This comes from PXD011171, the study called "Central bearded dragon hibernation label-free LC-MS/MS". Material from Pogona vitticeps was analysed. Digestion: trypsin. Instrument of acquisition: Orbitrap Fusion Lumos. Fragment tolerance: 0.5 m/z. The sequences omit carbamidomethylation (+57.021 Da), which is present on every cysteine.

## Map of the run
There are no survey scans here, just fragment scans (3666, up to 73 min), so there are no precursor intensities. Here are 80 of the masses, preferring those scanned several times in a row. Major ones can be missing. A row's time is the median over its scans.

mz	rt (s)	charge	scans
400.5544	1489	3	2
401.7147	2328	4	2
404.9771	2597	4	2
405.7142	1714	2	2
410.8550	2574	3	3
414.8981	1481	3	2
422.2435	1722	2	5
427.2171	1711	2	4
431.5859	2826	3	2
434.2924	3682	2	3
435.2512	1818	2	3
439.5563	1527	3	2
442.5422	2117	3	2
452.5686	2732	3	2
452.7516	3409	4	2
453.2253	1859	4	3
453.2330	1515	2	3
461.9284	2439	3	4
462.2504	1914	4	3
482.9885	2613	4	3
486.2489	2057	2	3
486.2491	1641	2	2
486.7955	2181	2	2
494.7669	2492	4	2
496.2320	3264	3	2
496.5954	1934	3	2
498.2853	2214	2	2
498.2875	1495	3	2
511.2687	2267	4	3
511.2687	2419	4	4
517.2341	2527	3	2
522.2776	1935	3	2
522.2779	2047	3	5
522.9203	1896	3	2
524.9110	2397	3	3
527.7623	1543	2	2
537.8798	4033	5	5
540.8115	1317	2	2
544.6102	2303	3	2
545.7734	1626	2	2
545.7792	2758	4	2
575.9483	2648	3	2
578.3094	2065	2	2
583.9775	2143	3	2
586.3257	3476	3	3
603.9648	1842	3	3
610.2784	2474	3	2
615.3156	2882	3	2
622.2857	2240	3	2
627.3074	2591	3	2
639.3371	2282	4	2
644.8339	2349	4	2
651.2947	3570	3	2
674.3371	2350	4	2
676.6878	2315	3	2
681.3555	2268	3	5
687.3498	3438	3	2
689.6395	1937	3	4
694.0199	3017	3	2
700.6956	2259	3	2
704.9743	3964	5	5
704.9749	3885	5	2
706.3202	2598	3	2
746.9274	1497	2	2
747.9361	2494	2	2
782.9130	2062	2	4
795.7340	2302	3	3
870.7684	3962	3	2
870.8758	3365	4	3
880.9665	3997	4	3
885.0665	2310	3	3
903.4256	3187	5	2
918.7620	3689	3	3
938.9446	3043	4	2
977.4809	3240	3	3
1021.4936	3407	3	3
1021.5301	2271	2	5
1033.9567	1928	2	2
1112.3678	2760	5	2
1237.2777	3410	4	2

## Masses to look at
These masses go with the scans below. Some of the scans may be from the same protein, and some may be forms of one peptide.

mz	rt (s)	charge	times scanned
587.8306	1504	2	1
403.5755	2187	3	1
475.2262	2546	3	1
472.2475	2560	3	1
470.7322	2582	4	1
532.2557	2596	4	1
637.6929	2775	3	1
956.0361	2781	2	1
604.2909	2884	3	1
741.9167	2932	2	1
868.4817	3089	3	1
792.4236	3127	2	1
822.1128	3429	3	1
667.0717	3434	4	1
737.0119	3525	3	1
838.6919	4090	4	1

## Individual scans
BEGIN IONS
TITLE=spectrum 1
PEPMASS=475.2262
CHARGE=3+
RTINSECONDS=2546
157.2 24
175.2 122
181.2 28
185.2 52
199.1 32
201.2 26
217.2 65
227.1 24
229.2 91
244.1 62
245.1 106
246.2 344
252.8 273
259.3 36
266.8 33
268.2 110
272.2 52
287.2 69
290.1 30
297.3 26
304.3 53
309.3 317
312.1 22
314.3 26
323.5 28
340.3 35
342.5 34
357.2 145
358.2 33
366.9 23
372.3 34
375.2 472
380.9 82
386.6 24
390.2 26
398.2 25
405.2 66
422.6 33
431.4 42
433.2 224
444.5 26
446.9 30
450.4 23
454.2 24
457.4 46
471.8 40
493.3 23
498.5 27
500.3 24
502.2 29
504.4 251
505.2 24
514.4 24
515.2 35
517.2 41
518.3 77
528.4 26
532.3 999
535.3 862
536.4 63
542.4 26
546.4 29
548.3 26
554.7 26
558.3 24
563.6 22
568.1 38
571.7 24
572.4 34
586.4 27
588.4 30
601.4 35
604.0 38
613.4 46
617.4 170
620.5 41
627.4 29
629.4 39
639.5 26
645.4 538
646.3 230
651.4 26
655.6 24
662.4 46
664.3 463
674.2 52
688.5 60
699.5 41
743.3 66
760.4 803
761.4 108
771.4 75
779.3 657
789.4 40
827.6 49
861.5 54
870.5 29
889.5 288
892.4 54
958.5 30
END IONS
Labelled peaks: [(532.3, "b4"), (535.3, "y4"), (760.4, "b6"), (779.3, "y6"), (645.4, "b5"), (375.2, "y3"), (664.3, "y5"), (246.2, "y2"), (889.5, "b7"), (504.4, "a4"), (646.3, "b5 isotope"), (433.2, "b3"), (357.2, "y3-H2O"), (175.2, "y1"), (268.2, "y4(2+)"), (761.4, "b6 isotope"), (229.2, "y2-NH3"), (380.9, "b6(2+)"), (405.2, "a3"), (536.4, "y4 isotope"), (892.4, "y7"), (304.3, "b2")]
Sequences that fit: {"FREVLDECEAR": 0.99}

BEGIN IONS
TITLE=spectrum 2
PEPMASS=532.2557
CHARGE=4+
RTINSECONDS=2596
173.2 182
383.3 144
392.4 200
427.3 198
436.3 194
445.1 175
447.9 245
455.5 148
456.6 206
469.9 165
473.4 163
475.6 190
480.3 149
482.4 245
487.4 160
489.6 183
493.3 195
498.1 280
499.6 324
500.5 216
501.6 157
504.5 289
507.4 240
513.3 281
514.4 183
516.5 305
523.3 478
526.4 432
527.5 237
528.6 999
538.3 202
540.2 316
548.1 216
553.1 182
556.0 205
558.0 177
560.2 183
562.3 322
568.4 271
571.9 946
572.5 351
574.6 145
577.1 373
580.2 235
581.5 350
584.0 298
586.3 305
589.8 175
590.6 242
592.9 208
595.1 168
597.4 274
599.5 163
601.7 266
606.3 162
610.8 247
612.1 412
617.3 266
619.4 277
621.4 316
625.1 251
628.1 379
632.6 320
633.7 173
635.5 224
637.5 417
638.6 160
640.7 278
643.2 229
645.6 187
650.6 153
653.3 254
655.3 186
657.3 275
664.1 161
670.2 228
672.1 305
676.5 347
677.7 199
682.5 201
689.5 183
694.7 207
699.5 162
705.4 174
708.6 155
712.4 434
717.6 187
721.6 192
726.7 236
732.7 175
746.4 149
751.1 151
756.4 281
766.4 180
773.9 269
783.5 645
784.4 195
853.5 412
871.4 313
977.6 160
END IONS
Labelled peaks: [(528.6, "y10(2+)"), (571.9, "y11(2+)"), (783.5, "y7"), (712.4, "y6"), (637.5, "b6"), (853.5, "b8-H2O"), (871.4, "b8"), (672.1, "y13(2+)"), (516.5, "y15(3+)"), (619.4, "b6-H2O or y12-H2O(2+)"), (597.4, "y5"), (773.9, "y15(2+)"), (482.4, "y4"), (493.3, "b4"), (638.6, "b6 isotope")]
Sequences that fit: {"NLHQSGFSLSGSQADDHVAR": 0.99}

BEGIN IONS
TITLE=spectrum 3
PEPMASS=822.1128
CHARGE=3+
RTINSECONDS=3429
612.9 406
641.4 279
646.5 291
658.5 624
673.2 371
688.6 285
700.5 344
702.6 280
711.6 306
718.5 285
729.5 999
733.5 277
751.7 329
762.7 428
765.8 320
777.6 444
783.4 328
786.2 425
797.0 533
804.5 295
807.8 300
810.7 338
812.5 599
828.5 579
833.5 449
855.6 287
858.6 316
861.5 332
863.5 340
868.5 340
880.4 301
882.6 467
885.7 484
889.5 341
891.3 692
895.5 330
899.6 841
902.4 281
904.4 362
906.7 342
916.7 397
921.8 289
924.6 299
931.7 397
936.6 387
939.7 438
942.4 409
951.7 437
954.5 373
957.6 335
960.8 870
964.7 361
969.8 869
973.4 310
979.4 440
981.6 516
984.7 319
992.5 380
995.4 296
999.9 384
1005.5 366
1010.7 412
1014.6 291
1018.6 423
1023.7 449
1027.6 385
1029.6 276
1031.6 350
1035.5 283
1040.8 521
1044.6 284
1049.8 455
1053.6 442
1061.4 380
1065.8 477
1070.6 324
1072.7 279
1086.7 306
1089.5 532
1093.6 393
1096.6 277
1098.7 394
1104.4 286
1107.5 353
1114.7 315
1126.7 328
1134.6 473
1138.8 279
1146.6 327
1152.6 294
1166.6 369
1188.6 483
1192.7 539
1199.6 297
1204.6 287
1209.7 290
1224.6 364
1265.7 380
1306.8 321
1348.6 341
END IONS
Labelled peaks: [(729.5, "y7"), (899.6, "y9"), (658.5, "y6"), (828.5, "y8"), (1053.6, "b10"), (931.7, "y18(2+)"), (1098.7, "y11"), (1027.6, "y10"), (1265.7, "b12"), (954.5, "b9"), (1166.6, "b11"), (868.5, "b17(2+)"), (1199.6, "y12"), (804.5, "y16-H2O(2+)"), (1204.6, "y23(2+)"), (1035.5, "b10-H2O")]
Sequences that fit: {"GLYDGPVHDVIVTAKAVAPTPTSR": 0.99}

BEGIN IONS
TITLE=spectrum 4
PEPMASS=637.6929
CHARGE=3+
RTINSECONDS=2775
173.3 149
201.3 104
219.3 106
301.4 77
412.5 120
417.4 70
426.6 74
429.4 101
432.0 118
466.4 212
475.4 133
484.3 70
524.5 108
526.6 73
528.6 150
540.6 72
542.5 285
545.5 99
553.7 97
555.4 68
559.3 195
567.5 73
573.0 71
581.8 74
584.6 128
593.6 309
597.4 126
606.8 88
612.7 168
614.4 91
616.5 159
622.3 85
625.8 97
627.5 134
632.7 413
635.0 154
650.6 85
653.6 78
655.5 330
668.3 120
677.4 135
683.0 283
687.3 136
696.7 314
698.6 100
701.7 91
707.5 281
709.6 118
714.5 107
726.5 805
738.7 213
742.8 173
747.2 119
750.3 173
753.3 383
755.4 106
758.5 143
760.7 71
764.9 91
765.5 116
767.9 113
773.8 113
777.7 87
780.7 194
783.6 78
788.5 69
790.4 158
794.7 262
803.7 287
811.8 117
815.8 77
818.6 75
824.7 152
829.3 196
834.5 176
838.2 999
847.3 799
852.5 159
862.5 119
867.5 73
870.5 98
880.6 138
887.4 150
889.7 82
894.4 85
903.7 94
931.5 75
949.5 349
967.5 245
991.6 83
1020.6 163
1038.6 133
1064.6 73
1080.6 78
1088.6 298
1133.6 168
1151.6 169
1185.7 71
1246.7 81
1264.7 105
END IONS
Labelled peaks: [(838.2, "b17-H2O(2+)"), (726.5, "b7"), (847.3, "b17(2+)"), (753.3, "b15(2+)"), (655.5, "b6"), (696.7, "b14(2+)"), (593.6, "y12(2+)"), (1088.6, "y11"), (803.7, "b16(2+)"), (542.5, "b5"), (794.7, "b16-H2O(2+)"), (173.3, "b2"), (412.5, "b8(2+)"), (709.6, "b7-NH3"), (219.3, "y2"), (429.4, "b4"), (903.7, "b18(2+)"), (991.6, "y10"), (301.4, "b3"), (1185.7, "y12")]
Sequences that fit: {"TAQKIIAPPGGRSNITSLS": 0.99}

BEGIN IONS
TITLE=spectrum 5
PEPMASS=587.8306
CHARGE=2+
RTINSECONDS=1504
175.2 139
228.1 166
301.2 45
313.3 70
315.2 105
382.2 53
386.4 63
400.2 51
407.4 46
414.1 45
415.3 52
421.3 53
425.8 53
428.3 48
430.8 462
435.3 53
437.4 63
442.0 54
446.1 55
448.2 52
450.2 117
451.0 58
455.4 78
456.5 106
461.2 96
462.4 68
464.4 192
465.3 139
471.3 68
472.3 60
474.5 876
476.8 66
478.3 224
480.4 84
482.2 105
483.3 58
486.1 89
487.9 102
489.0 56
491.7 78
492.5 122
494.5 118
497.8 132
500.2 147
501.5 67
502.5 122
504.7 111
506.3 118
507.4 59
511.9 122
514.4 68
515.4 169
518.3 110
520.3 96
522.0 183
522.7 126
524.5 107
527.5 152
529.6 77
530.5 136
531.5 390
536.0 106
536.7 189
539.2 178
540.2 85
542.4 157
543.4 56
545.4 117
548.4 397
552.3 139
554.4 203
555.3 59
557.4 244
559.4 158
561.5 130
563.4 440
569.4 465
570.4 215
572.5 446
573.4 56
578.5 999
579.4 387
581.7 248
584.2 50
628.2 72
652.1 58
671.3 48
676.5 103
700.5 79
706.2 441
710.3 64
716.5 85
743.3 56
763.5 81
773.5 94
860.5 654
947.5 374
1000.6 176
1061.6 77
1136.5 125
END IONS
Labelled peaks: [(578.5, "parent-H2O(2+)"), (474.5, "y9(2+)"), (860.5, "y8"), (430.8, "y8(2+)"), (548.4, "y5"), (531.5, "y10(2+)"), (947.5, "y9"), (1000.6, "b10"), (228.1, "b2"), (175.2, "y1"), (315.2, "b3"), (482.2, "b5-NH3"), (676.5, "y6"), (763.5, "y7"), (1061.6, "y10"), (382.2, "y7(2+)")]
Sequences that fit: {"LNSPSKGSTKR": 0.99}

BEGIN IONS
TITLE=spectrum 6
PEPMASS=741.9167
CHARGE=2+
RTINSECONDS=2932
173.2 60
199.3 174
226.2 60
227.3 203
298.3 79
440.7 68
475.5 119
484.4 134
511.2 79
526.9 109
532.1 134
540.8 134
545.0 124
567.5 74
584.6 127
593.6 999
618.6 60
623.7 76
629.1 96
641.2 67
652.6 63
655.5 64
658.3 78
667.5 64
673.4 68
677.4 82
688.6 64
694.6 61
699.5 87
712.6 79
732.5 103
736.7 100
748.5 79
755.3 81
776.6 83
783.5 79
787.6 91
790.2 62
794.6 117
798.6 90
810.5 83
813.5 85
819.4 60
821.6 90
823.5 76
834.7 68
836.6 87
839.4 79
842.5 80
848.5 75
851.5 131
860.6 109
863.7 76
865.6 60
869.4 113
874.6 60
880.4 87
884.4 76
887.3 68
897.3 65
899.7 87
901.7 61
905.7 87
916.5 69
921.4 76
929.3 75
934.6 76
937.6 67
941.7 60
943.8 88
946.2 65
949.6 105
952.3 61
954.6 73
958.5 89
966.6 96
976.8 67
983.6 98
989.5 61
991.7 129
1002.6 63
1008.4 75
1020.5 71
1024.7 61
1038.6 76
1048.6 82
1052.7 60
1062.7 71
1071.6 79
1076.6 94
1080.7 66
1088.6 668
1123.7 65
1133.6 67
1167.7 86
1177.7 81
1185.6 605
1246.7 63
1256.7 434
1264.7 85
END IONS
Compared with scan 4, this peptide measures about 428.24 Da lighter. The peaks in common include scan 4's y10, y11, y12 and y12(2+). Moved by the same mass: scan 4's b6 to 227.3 (b2 here), b7 to 298.3 (b3 here).
Labelled peaks: [(593.6, "y12(2+)"), (1088.6, "y11"), (1185.6, "y12"), (1256.7, "y13"), (227.3, "b2"), (199.3, "a2"), (991.7, "y10"), (545.0, "y11(2+)"), (629.1, "y13(2+)"), (1076.6, "b11"), (1264.7, "b13"), (1048.6, "a11"), (1177.7, "b12"), (1071.6, "y11-NH3"), (298.3, "b3"), (934.6, "y9"), (916.5, "y9-H2O"), (1246.7, "b13-H2O")]
Sequences that fit: {"IIAPPGGRSNITSLS": 0.99}

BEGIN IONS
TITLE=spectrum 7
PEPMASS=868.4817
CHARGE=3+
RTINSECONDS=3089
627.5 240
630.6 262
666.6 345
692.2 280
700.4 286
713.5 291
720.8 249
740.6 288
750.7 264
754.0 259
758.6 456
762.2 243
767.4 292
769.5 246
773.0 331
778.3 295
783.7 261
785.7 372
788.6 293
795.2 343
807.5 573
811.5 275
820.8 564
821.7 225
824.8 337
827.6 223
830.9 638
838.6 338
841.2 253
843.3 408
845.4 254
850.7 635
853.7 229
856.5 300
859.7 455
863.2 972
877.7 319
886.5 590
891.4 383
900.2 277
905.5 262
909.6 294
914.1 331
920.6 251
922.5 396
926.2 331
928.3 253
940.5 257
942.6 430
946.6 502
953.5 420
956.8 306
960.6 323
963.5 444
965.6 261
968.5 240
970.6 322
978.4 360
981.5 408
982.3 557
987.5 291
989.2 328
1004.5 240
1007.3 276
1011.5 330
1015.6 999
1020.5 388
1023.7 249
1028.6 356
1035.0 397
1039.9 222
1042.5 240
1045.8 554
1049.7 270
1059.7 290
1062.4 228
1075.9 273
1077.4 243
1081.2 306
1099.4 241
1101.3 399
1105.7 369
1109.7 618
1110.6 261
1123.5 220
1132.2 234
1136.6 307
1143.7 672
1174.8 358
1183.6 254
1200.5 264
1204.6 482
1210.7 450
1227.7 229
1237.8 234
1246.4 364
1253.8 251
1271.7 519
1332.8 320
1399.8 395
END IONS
Labelled peaks: [(1015.6, "y8"), (1143.7, "y9"), (886.5, "y7"), (1045.8, "y18(2+)"), (1271.7, "y10"), (1204.6, "b12"), (758.6, "y6"), (859.7, "b16(2+)"), (963.5, "b9"), (981.5, "y17(2+)"), (1399.8, "y11"), (785.7, "y13(2+)"), (1105.7, "b11"), (1174.8, "y20(2+)"), (795.2, "b15(2+)"), (1332.8, "b13"), (877.7, "y15(2+)"), (713.5, "b7"), (987.5, "b18(2+)"), (740.6, "y6-H2O or y19(3+)"), (700.4, "y11(2+)"), (630.6, "y5"), (783.7, "y20(3+)"), (1253.8, "y10-H2O")]
Sequences that fit: {"IAAEEKAHLAAVQQKEQQLLQTR": 0.99}

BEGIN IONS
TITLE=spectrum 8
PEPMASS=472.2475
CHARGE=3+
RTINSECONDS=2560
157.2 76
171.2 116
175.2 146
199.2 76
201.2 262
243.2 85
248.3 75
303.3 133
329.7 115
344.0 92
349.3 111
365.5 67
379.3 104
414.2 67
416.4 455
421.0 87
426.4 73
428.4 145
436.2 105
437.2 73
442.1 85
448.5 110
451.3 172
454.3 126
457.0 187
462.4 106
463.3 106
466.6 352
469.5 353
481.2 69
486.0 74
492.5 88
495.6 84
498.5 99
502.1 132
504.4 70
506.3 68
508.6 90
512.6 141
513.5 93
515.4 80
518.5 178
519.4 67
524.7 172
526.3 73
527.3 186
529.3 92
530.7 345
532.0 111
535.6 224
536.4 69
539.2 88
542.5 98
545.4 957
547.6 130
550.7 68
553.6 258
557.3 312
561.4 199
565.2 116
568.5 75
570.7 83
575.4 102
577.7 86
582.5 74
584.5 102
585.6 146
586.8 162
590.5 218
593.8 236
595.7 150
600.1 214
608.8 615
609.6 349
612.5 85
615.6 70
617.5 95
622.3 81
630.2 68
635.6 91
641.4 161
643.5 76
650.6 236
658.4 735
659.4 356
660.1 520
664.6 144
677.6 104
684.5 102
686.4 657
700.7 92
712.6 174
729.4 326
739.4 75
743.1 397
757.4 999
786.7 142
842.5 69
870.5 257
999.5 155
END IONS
Labelled peaks: [(757.4, "b7"), (545.4, "y4"), (658.4, "y5"), (686.4, "b6"), (416.4, "y3"), (659.4, "y5 isotope"), (466.6, "parent-H2O(3+)"), (729.4, "y6"), (557.3, "b5"), (870.5, "b8"), (527.3, "y4-H2O"), (641.4, "y5-NH3"), (999.5, "b9"), (175.2, "y1"), (303.3, "y2"), (379.3, "b7(2+)"), (529.3, "a5"), (344.0, "b6(2+)"), (157.2, "y1-H2O"), (739.4, "b7-H2O"), (365.5, "y6(2+)")]
Sequences that fit: {"ARAEEEALELQR": 0.99}

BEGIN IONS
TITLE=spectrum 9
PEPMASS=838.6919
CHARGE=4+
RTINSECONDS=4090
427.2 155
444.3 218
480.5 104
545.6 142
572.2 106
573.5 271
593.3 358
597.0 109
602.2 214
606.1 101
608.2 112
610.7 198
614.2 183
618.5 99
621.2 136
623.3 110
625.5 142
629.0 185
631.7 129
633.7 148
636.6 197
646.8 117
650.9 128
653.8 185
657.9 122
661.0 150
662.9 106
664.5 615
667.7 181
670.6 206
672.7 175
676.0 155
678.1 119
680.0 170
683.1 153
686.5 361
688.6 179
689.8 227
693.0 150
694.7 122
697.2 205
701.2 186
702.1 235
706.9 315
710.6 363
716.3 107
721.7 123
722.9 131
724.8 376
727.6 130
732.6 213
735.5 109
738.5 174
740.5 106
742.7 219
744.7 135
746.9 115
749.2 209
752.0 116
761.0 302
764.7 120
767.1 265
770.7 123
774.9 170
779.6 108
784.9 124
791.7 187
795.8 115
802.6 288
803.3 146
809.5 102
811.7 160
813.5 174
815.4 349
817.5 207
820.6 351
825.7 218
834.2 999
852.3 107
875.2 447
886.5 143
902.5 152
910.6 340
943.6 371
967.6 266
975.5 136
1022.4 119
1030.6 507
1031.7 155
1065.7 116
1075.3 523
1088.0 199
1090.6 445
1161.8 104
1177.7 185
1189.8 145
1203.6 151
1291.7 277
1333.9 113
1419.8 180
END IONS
Labelled peaks: [(834.2, "parent-H2O(4+)"), (664.5, "b6"), (1075.3, "y20(2+)"), (1030.6, "y10"), (875.2, "y16(2+)"), (1090.6, "b10"), (943.6, "y9"), (710.6, "b13(2+) or y13(2+)"), (686.5, "y6"), (593.3, "b5"), (815.4, "y7"), (910.6, "y17(2+)"), (761.0, "y14(2+)"), (802.6, "b15(2+)"), (1291.7, "y12"), (573.5, "y5"), (767.1, "b14(2+)"), (825.7, "y15(2+)"), (444.3, "y4"), (1088.0, "b20(2+)"), (1177.7, "y11"), (1419.8, "y13"), (1203.6, "b11"), (886.5, "y8"), (975.5, "b9"), (1333.9, "b25(2+)"), (1161.8, "b21(2+)")]
Sequences that fit: {"THQLLAPDVDISELAVETKNFSGAELEGLVR": 0.98}

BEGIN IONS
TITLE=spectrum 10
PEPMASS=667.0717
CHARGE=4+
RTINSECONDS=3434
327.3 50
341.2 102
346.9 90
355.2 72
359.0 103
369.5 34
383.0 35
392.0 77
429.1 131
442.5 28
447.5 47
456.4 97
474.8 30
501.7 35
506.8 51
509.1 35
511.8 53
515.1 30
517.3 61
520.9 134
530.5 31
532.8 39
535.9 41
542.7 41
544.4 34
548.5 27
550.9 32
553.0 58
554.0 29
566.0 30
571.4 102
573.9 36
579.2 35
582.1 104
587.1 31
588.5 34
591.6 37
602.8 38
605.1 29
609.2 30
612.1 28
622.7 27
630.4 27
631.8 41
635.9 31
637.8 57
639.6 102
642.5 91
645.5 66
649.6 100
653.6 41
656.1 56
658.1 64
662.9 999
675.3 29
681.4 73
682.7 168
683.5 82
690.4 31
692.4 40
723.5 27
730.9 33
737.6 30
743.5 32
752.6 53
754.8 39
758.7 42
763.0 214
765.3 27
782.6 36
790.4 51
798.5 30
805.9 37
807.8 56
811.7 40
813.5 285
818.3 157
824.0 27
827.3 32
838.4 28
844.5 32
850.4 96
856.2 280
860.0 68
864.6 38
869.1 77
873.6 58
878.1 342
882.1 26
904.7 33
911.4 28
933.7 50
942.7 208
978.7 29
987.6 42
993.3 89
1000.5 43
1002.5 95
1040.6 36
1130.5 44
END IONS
Labelled peaks: [(662.9, "parent-H2O(4+)"), (878.1, "y14(2+)"), (813.5, "y13(2+)"), (856.2, "y21(3+)"), (763.0, "y12(2+)"), (942.7, "y15(2+)"), (682.7, "y11(2+)"), (818.3, "y20(3+)"), (520.9, "b9(2+)"), (582.1, "y9(2+)"), (341.2, "b6(2+)"), (571.4, "b10(2+)"), (639.6, "y10(2+)"), (456.4, "b8(2+)"), (642.5, "b11-H2O(2+)"), (346.9, "y5(2+)"), (993.3, "y16(2+)"), (681.4, "b6"), (692.4, "y5"), (1040.6, "b9"), (544.4, "b5"), (911.4, "b8")]
Sequences that fit: {"VNSRSHTEETCSDELIDFLRTR": 0.99}

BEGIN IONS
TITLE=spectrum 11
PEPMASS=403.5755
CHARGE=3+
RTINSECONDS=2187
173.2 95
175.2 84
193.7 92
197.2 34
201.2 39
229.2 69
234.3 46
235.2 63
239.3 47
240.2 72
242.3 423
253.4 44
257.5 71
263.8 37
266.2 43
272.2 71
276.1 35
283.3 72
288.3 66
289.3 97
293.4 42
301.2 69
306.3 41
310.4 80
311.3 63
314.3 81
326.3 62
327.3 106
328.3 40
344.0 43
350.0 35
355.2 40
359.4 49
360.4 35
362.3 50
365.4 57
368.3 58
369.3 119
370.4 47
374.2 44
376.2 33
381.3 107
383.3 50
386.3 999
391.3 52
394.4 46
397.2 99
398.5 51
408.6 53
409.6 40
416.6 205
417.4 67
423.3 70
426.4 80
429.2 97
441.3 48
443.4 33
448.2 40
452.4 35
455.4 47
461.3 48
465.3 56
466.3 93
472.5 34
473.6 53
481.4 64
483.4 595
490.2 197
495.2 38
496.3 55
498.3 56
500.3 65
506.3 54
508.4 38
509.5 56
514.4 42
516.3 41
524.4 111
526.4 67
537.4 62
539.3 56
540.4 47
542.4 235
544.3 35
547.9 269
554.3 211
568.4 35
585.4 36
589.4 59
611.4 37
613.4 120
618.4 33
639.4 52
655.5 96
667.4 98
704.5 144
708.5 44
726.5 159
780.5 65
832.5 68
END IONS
Compared with scan 4, the neutral mass is about 702.35 Da lighter. Shared peaks include that scan's b2, b3, b4, b5, b6 and b7. Shifted by that mass, divided by the ion's charge: scan 4's y10 to 289.3 (y3 here), y11 to 386.3 (y4 here), y12 to 483.4 (y5 here), y12(2+) to 242.3 (y5(2+) here).
Labelled peaks: [(386.3, "y4"), (483.4, "y5"), (242.3, "y5(2+)"), (542.4, "b5"), (554.3, "y6"), (726.5, "b7"), (369.3, "y4-NH3"), (524.4, "b5-H2O"), (667.4, "y7"), (289.3, "y3"), (429.2, "b4"), (655.5, "b6"), (173.2, "b2"), (466.3, "y5-NH3"), (193.7, "y4(2+)"), (175.2, "y1"), (301.2, "b3"), (780.5, "y8")]
Sequences that fit: {"TAQKIIAPPGGR": 0.99}

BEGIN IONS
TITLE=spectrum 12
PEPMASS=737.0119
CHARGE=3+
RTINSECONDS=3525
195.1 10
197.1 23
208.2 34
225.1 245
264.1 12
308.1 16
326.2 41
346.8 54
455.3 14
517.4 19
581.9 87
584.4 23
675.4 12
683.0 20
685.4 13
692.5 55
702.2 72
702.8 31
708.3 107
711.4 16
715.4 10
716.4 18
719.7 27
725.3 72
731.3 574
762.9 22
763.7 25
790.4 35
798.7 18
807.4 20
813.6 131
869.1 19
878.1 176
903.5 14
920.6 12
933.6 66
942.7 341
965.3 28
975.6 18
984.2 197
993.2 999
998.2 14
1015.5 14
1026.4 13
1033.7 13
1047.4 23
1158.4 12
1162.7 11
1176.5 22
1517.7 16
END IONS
Relative to scan 10, this peptide measures about 456.24 Da lighter. Shared peaks include that scan's y5(2+), y9(2+), y11(2+), y12(2+), y13(2+), y14(2+), y15(2+) and y16(2+). Shifted by that mass: scan 10's b6 to 225.1 (b2 here), b9 to 584.4 (b5 here).
Labelled peaks: [(993.2, "y16(2+)"), (731.3, "parent-H2O(3+)"), (942.7, "y15(2+)"), (225.1, "b2"), (984.2, "y16-H2O(2+)"), (878.1, "y14(2+)"), (813.6, "y13(2+)"), (708.3, "y17(3+)"), (581.9, "y9(2+)"), (933.6, "y15-H2O(2+)"), (692.5, "y5"), (346.8, "y5(2+)"), (326.2, "b3"), (790.4, "y6-NH3"), (584.4, "b5"), (197.1, "a2"), (1047.4, "b9"), (762.9, "y12(2+)"), (1176.5, "b10"), (683.0, "y11(2+)"), (807.4, "y6"), (1517.7, "b13"), (1033.7, "y8"), (920.6, "y7"), (1162.7, "y9")]
Sequences that fit: {"SHTEETCSDELIDFLRTR": 0.99}

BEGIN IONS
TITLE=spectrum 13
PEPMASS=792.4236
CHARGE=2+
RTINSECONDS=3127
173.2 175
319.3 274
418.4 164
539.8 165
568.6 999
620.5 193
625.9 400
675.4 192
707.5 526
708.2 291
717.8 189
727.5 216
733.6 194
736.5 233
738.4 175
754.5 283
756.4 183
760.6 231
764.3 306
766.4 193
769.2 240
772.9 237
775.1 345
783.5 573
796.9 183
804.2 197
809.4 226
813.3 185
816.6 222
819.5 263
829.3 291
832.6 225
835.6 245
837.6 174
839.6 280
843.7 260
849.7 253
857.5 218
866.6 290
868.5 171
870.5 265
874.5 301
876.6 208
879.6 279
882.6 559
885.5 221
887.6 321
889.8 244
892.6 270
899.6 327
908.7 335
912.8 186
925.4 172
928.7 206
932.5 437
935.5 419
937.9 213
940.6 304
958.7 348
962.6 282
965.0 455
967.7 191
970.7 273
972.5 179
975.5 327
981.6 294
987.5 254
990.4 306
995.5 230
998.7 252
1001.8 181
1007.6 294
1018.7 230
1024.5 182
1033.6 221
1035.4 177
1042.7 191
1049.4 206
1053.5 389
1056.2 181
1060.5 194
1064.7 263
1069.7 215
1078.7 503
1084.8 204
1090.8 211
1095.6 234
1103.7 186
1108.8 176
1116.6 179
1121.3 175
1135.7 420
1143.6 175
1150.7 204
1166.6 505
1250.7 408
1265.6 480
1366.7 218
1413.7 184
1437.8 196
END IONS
Compared with scan 3, the neutral mass is about 880.48 Da lighter. The peaks in common include that scan's b10, b11 and b12. Moved by the same mass, divided by the ion's charge: scan 3's y12 to 319.3 (y3 here), y23(2+) to 764.3 (y14(2+) here).
Labelled peaks: [(568.6, "y11(2+)"), (783.5, "parent-H2O(2+)"), (882.6, "y8"), (707.5, "y13(2+)"), (1166.6, "b11"), (1078.7, "y10"), (1265.6, "b12"), (1135.7, "y11"), (1250.7, "y12"), (625.9, "y12(2+)"), (1053.5, "b10"), (764.3, "y14(2+)"), (981.6, "y9"), (839.6, "b8"), (319.3, "y3"), (1366.7, "b13"), (727.5, "y7-H2O"), (1437.8, "b14"), (1413.7, "y13"), (539.8, "y10(2+)"), (418.4, "y4")]
Sequences that fit: {"GLYDGPVHDVIVTAK": 0.99}

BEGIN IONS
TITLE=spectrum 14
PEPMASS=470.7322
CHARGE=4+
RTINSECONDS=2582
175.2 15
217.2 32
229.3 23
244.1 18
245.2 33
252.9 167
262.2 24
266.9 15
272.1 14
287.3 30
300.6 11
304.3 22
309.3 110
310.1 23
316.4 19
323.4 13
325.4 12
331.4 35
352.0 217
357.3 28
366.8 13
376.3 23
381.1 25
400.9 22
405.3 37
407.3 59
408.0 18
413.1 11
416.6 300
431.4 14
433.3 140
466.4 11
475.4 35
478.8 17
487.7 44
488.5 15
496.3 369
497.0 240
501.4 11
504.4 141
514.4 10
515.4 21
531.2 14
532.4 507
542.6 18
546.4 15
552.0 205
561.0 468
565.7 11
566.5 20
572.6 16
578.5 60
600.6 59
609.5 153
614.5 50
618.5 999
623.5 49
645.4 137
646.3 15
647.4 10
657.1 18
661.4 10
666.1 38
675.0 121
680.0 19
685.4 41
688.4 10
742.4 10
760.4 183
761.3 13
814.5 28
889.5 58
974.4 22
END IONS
Against scan 1, this peptide measures about 456.24 Da heavier. Recurring here: that scan's b2, b3, b4, b5, b6 and b7. Shifted by that mass, divided by the ion's charge: that scan's y4(2+) to 496.3 (y8(2+) here).
Labelled peaks: [(618.5, "y10(2+)"), (532.4, "b4"), (561.0, "y9(2+)"), (496.3, "y8(2+)"), (416.6, "y7(2+)"), (352.0, "y6(2+)"), (552.0, "y9-H2O(2+)"), (760.4, "b6"), (609.5, "y10-H2O(2+)"), (504.4, "a4"), (433.3, "b3"), (645.4, "b5"), (675.0, "y11(2+)"), (889.5, "b7"), (614.5, "y5-NH3"), (685.4, "y6-NH3"), (405.3, "a3"), (475.4, "y4"), (245.2, "y2-NH3"), (217.2, "b3(2+)"), (287.3, "b2-NH3"), (814.5, "y7-NH3"), (262.2, "y2"), (376.3, "y3"), (304.3, "b2"), (646.3, "b5 isotope"), (761.3, "b6 isotope")]
Sequences that fit: {"FREVLDECEARVNSR": 0.99}

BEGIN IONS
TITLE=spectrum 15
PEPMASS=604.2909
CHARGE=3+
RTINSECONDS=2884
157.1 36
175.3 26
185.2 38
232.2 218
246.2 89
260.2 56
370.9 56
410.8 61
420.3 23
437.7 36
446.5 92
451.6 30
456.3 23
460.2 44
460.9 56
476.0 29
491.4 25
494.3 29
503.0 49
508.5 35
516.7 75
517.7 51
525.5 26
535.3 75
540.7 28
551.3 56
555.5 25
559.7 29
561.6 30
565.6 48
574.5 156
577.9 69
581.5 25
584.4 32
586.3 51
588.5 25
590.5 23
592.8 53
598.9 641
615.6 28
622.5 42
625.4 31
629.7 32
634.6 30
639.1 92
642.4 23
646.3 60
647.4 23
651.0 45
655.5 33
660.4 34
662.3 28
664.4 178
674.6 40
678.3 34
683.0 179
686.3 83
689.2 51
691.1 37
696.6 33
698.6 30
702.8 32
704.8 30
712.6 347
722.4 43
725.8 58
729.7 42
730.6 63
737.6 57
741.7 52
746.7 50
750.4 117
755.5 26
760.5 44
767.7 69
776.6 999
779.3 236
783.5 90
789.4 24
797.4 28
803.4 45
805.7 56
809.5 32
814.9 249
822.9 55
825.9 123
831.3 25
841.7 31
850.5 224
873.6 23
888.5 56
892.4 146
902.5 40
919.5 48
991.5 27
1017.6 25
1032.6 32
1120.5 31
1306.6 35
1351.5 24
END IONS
Relative to scan 1, this peptide measures about 387.19 Da heavier. Recurring here: that scan's y1, y2, y5, y6 and y7. Moved by the same mass, divided by the ion's charge: scan 1's b4 to 919.5 (b7 here), b5 to 1032.6 (b8 here), b6(2+) to 574.5 (b9(2+) here).
Labelled peaks: [(776.6, "y12(2+)"), (712.6, "y11(2+)"), (779.3, "y6"), (232.2, "a2"), (664.4, "y5"), (574.5, "b9(2+)"), (892.4, "y7"), (825.9, "y13(2+)"), (639.1, "y10(2+) or b10(2+)"), (446.5, "y7(2+)"), (783.5, "b12(2+)"), (246.2, "y2"), (646.3, "y5-H2O"), (260.2, "b2"), (919.5, "b7"), (157.1, "y1-H2O"), (1032.6, "b8"), (1120.5, "y9"), (991.5, "y8"), (175.3, "y1"), (647.4, "y5-H2O isotope")]
Sequences that fit: {"CVKFREVLDECEAR": 0.99}

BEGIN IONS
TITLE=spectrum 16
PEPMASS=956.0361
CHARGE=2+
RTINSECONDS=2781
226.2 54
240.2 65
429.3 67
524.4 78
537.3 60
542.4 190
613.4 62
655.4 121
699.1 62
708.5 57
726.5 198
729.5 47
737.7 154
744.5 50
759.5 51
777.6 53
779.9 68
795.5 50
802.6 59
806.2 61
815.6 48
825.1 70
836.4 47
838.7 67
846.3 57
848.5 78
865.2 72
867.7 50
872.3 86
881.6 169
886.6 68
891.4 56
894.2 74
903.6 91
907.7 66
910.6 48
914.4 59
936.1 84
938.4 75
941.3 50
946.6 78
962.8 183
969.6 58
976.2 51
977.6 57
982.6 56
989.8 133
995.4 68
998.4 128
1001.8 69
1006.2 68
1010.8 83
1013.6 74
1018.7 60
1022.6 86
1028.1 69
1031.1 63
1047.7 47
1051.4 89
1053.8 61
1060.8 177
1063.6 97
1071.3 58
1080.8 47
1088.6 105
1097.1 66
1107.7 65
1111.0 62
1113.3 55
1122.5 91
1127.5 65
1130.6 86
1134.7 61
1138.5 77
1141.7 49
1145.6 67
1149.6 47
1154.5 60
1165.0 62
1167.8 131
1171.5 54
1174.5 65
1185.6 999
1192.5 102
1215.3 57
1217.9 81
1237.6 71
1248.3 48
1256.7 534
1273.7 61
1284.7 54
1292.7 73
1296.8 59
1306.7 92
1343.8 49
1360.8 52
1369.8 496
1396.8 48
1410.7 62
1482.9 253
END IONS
Same neutral mass as scan 4, in a different charge state and at about the same time. Shared peaks include that scan's b4, b5, b6, b7, y11 and y12.
Labelled peaks: [(1185.6, "y12"), (1256.7, "y13"), (1369.8, "y14"), (1482.9, "y15"), (726.5, "b7"), (542.4, "b5"), (655.4, "b6"), (1088.6, "y11"), (903.6, "b9-NH3 or b18(2+)"), (524.4, "b5-H2O"), (429.3, "b4"), (977.6, "b10"), (708.5, "b7-H2O"), (795.5, "a8")]
Sequences that fit: {"TAQKIIAPPGGRSNITSLS": 0.90}

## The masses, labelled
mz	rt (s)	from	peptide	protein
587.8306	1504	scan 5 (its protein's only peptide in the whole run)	LNSPSKGSTKR	MAP7D3 (rests on one peptide)
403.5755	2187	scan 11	TAQKIIAPPGGR	DPYSL4
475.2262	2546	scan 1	FREVLDECEAR	UQCRH
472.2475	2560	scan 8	ARAEEEALELQR	PLEC
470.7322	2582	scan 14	FREVLDECEARVNSR	UQCRH
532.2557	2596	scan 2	NLHQSGFSLSGSQADDHVAR	DPYSL4
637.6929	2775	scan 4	TAQKIIAPPGGRSNITSLS	DPYSL4
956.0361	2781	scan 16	TAQKIIAPPGGRSNITSLS	DPYSL4
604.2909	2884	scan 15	CVKFREVLDECEAR	UQCRH
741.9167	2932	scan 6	IIAPPGGRSNITSLS	DPYSL4
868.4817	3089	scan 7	IAAEEKAHLAAVQQKEQQLLQTR	PLEC
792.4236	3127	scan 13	GLYDGPVHDVIVTAK	DPYSL4
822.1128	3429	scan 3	GLYDGPVHDVIVTAKAVAPTPTSR	DPYSL4
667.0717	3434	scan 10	VNSRSHTEETCSDELIDFLRTR	UQCRH
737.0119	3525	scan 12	SHTEETCSDELIDFLRTR	UQCRH
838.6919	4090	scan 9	THQLLAPDVDISELAVETKNFSGAELEGLVR	NSF

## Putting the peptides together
- Scans 1, 10, 12, 14 and 15: 5 peptides of Cytochrome b-c1 complex subunit 6 (UQCRH, A0ABM5G7Q4). These scans cover residues 40-75 of its 88 residues.
- Scans 2, 3, 4, 6, 11, 13 and 16: 6 peptides of Dihydropyrimidinase-related protein 4 isoform X1 (DPYSL4, A0ABM5G1G1). These scans cover residues 612-635, 650-669 and 671-689 of its 689 residues.
- Scans 7 and 8: 2 peptides of Plectin isoform X1 (PLEC, A0A6J0ULI9). These scans cover residues 1529-1540 and 2192-2214 of its 4731 residues.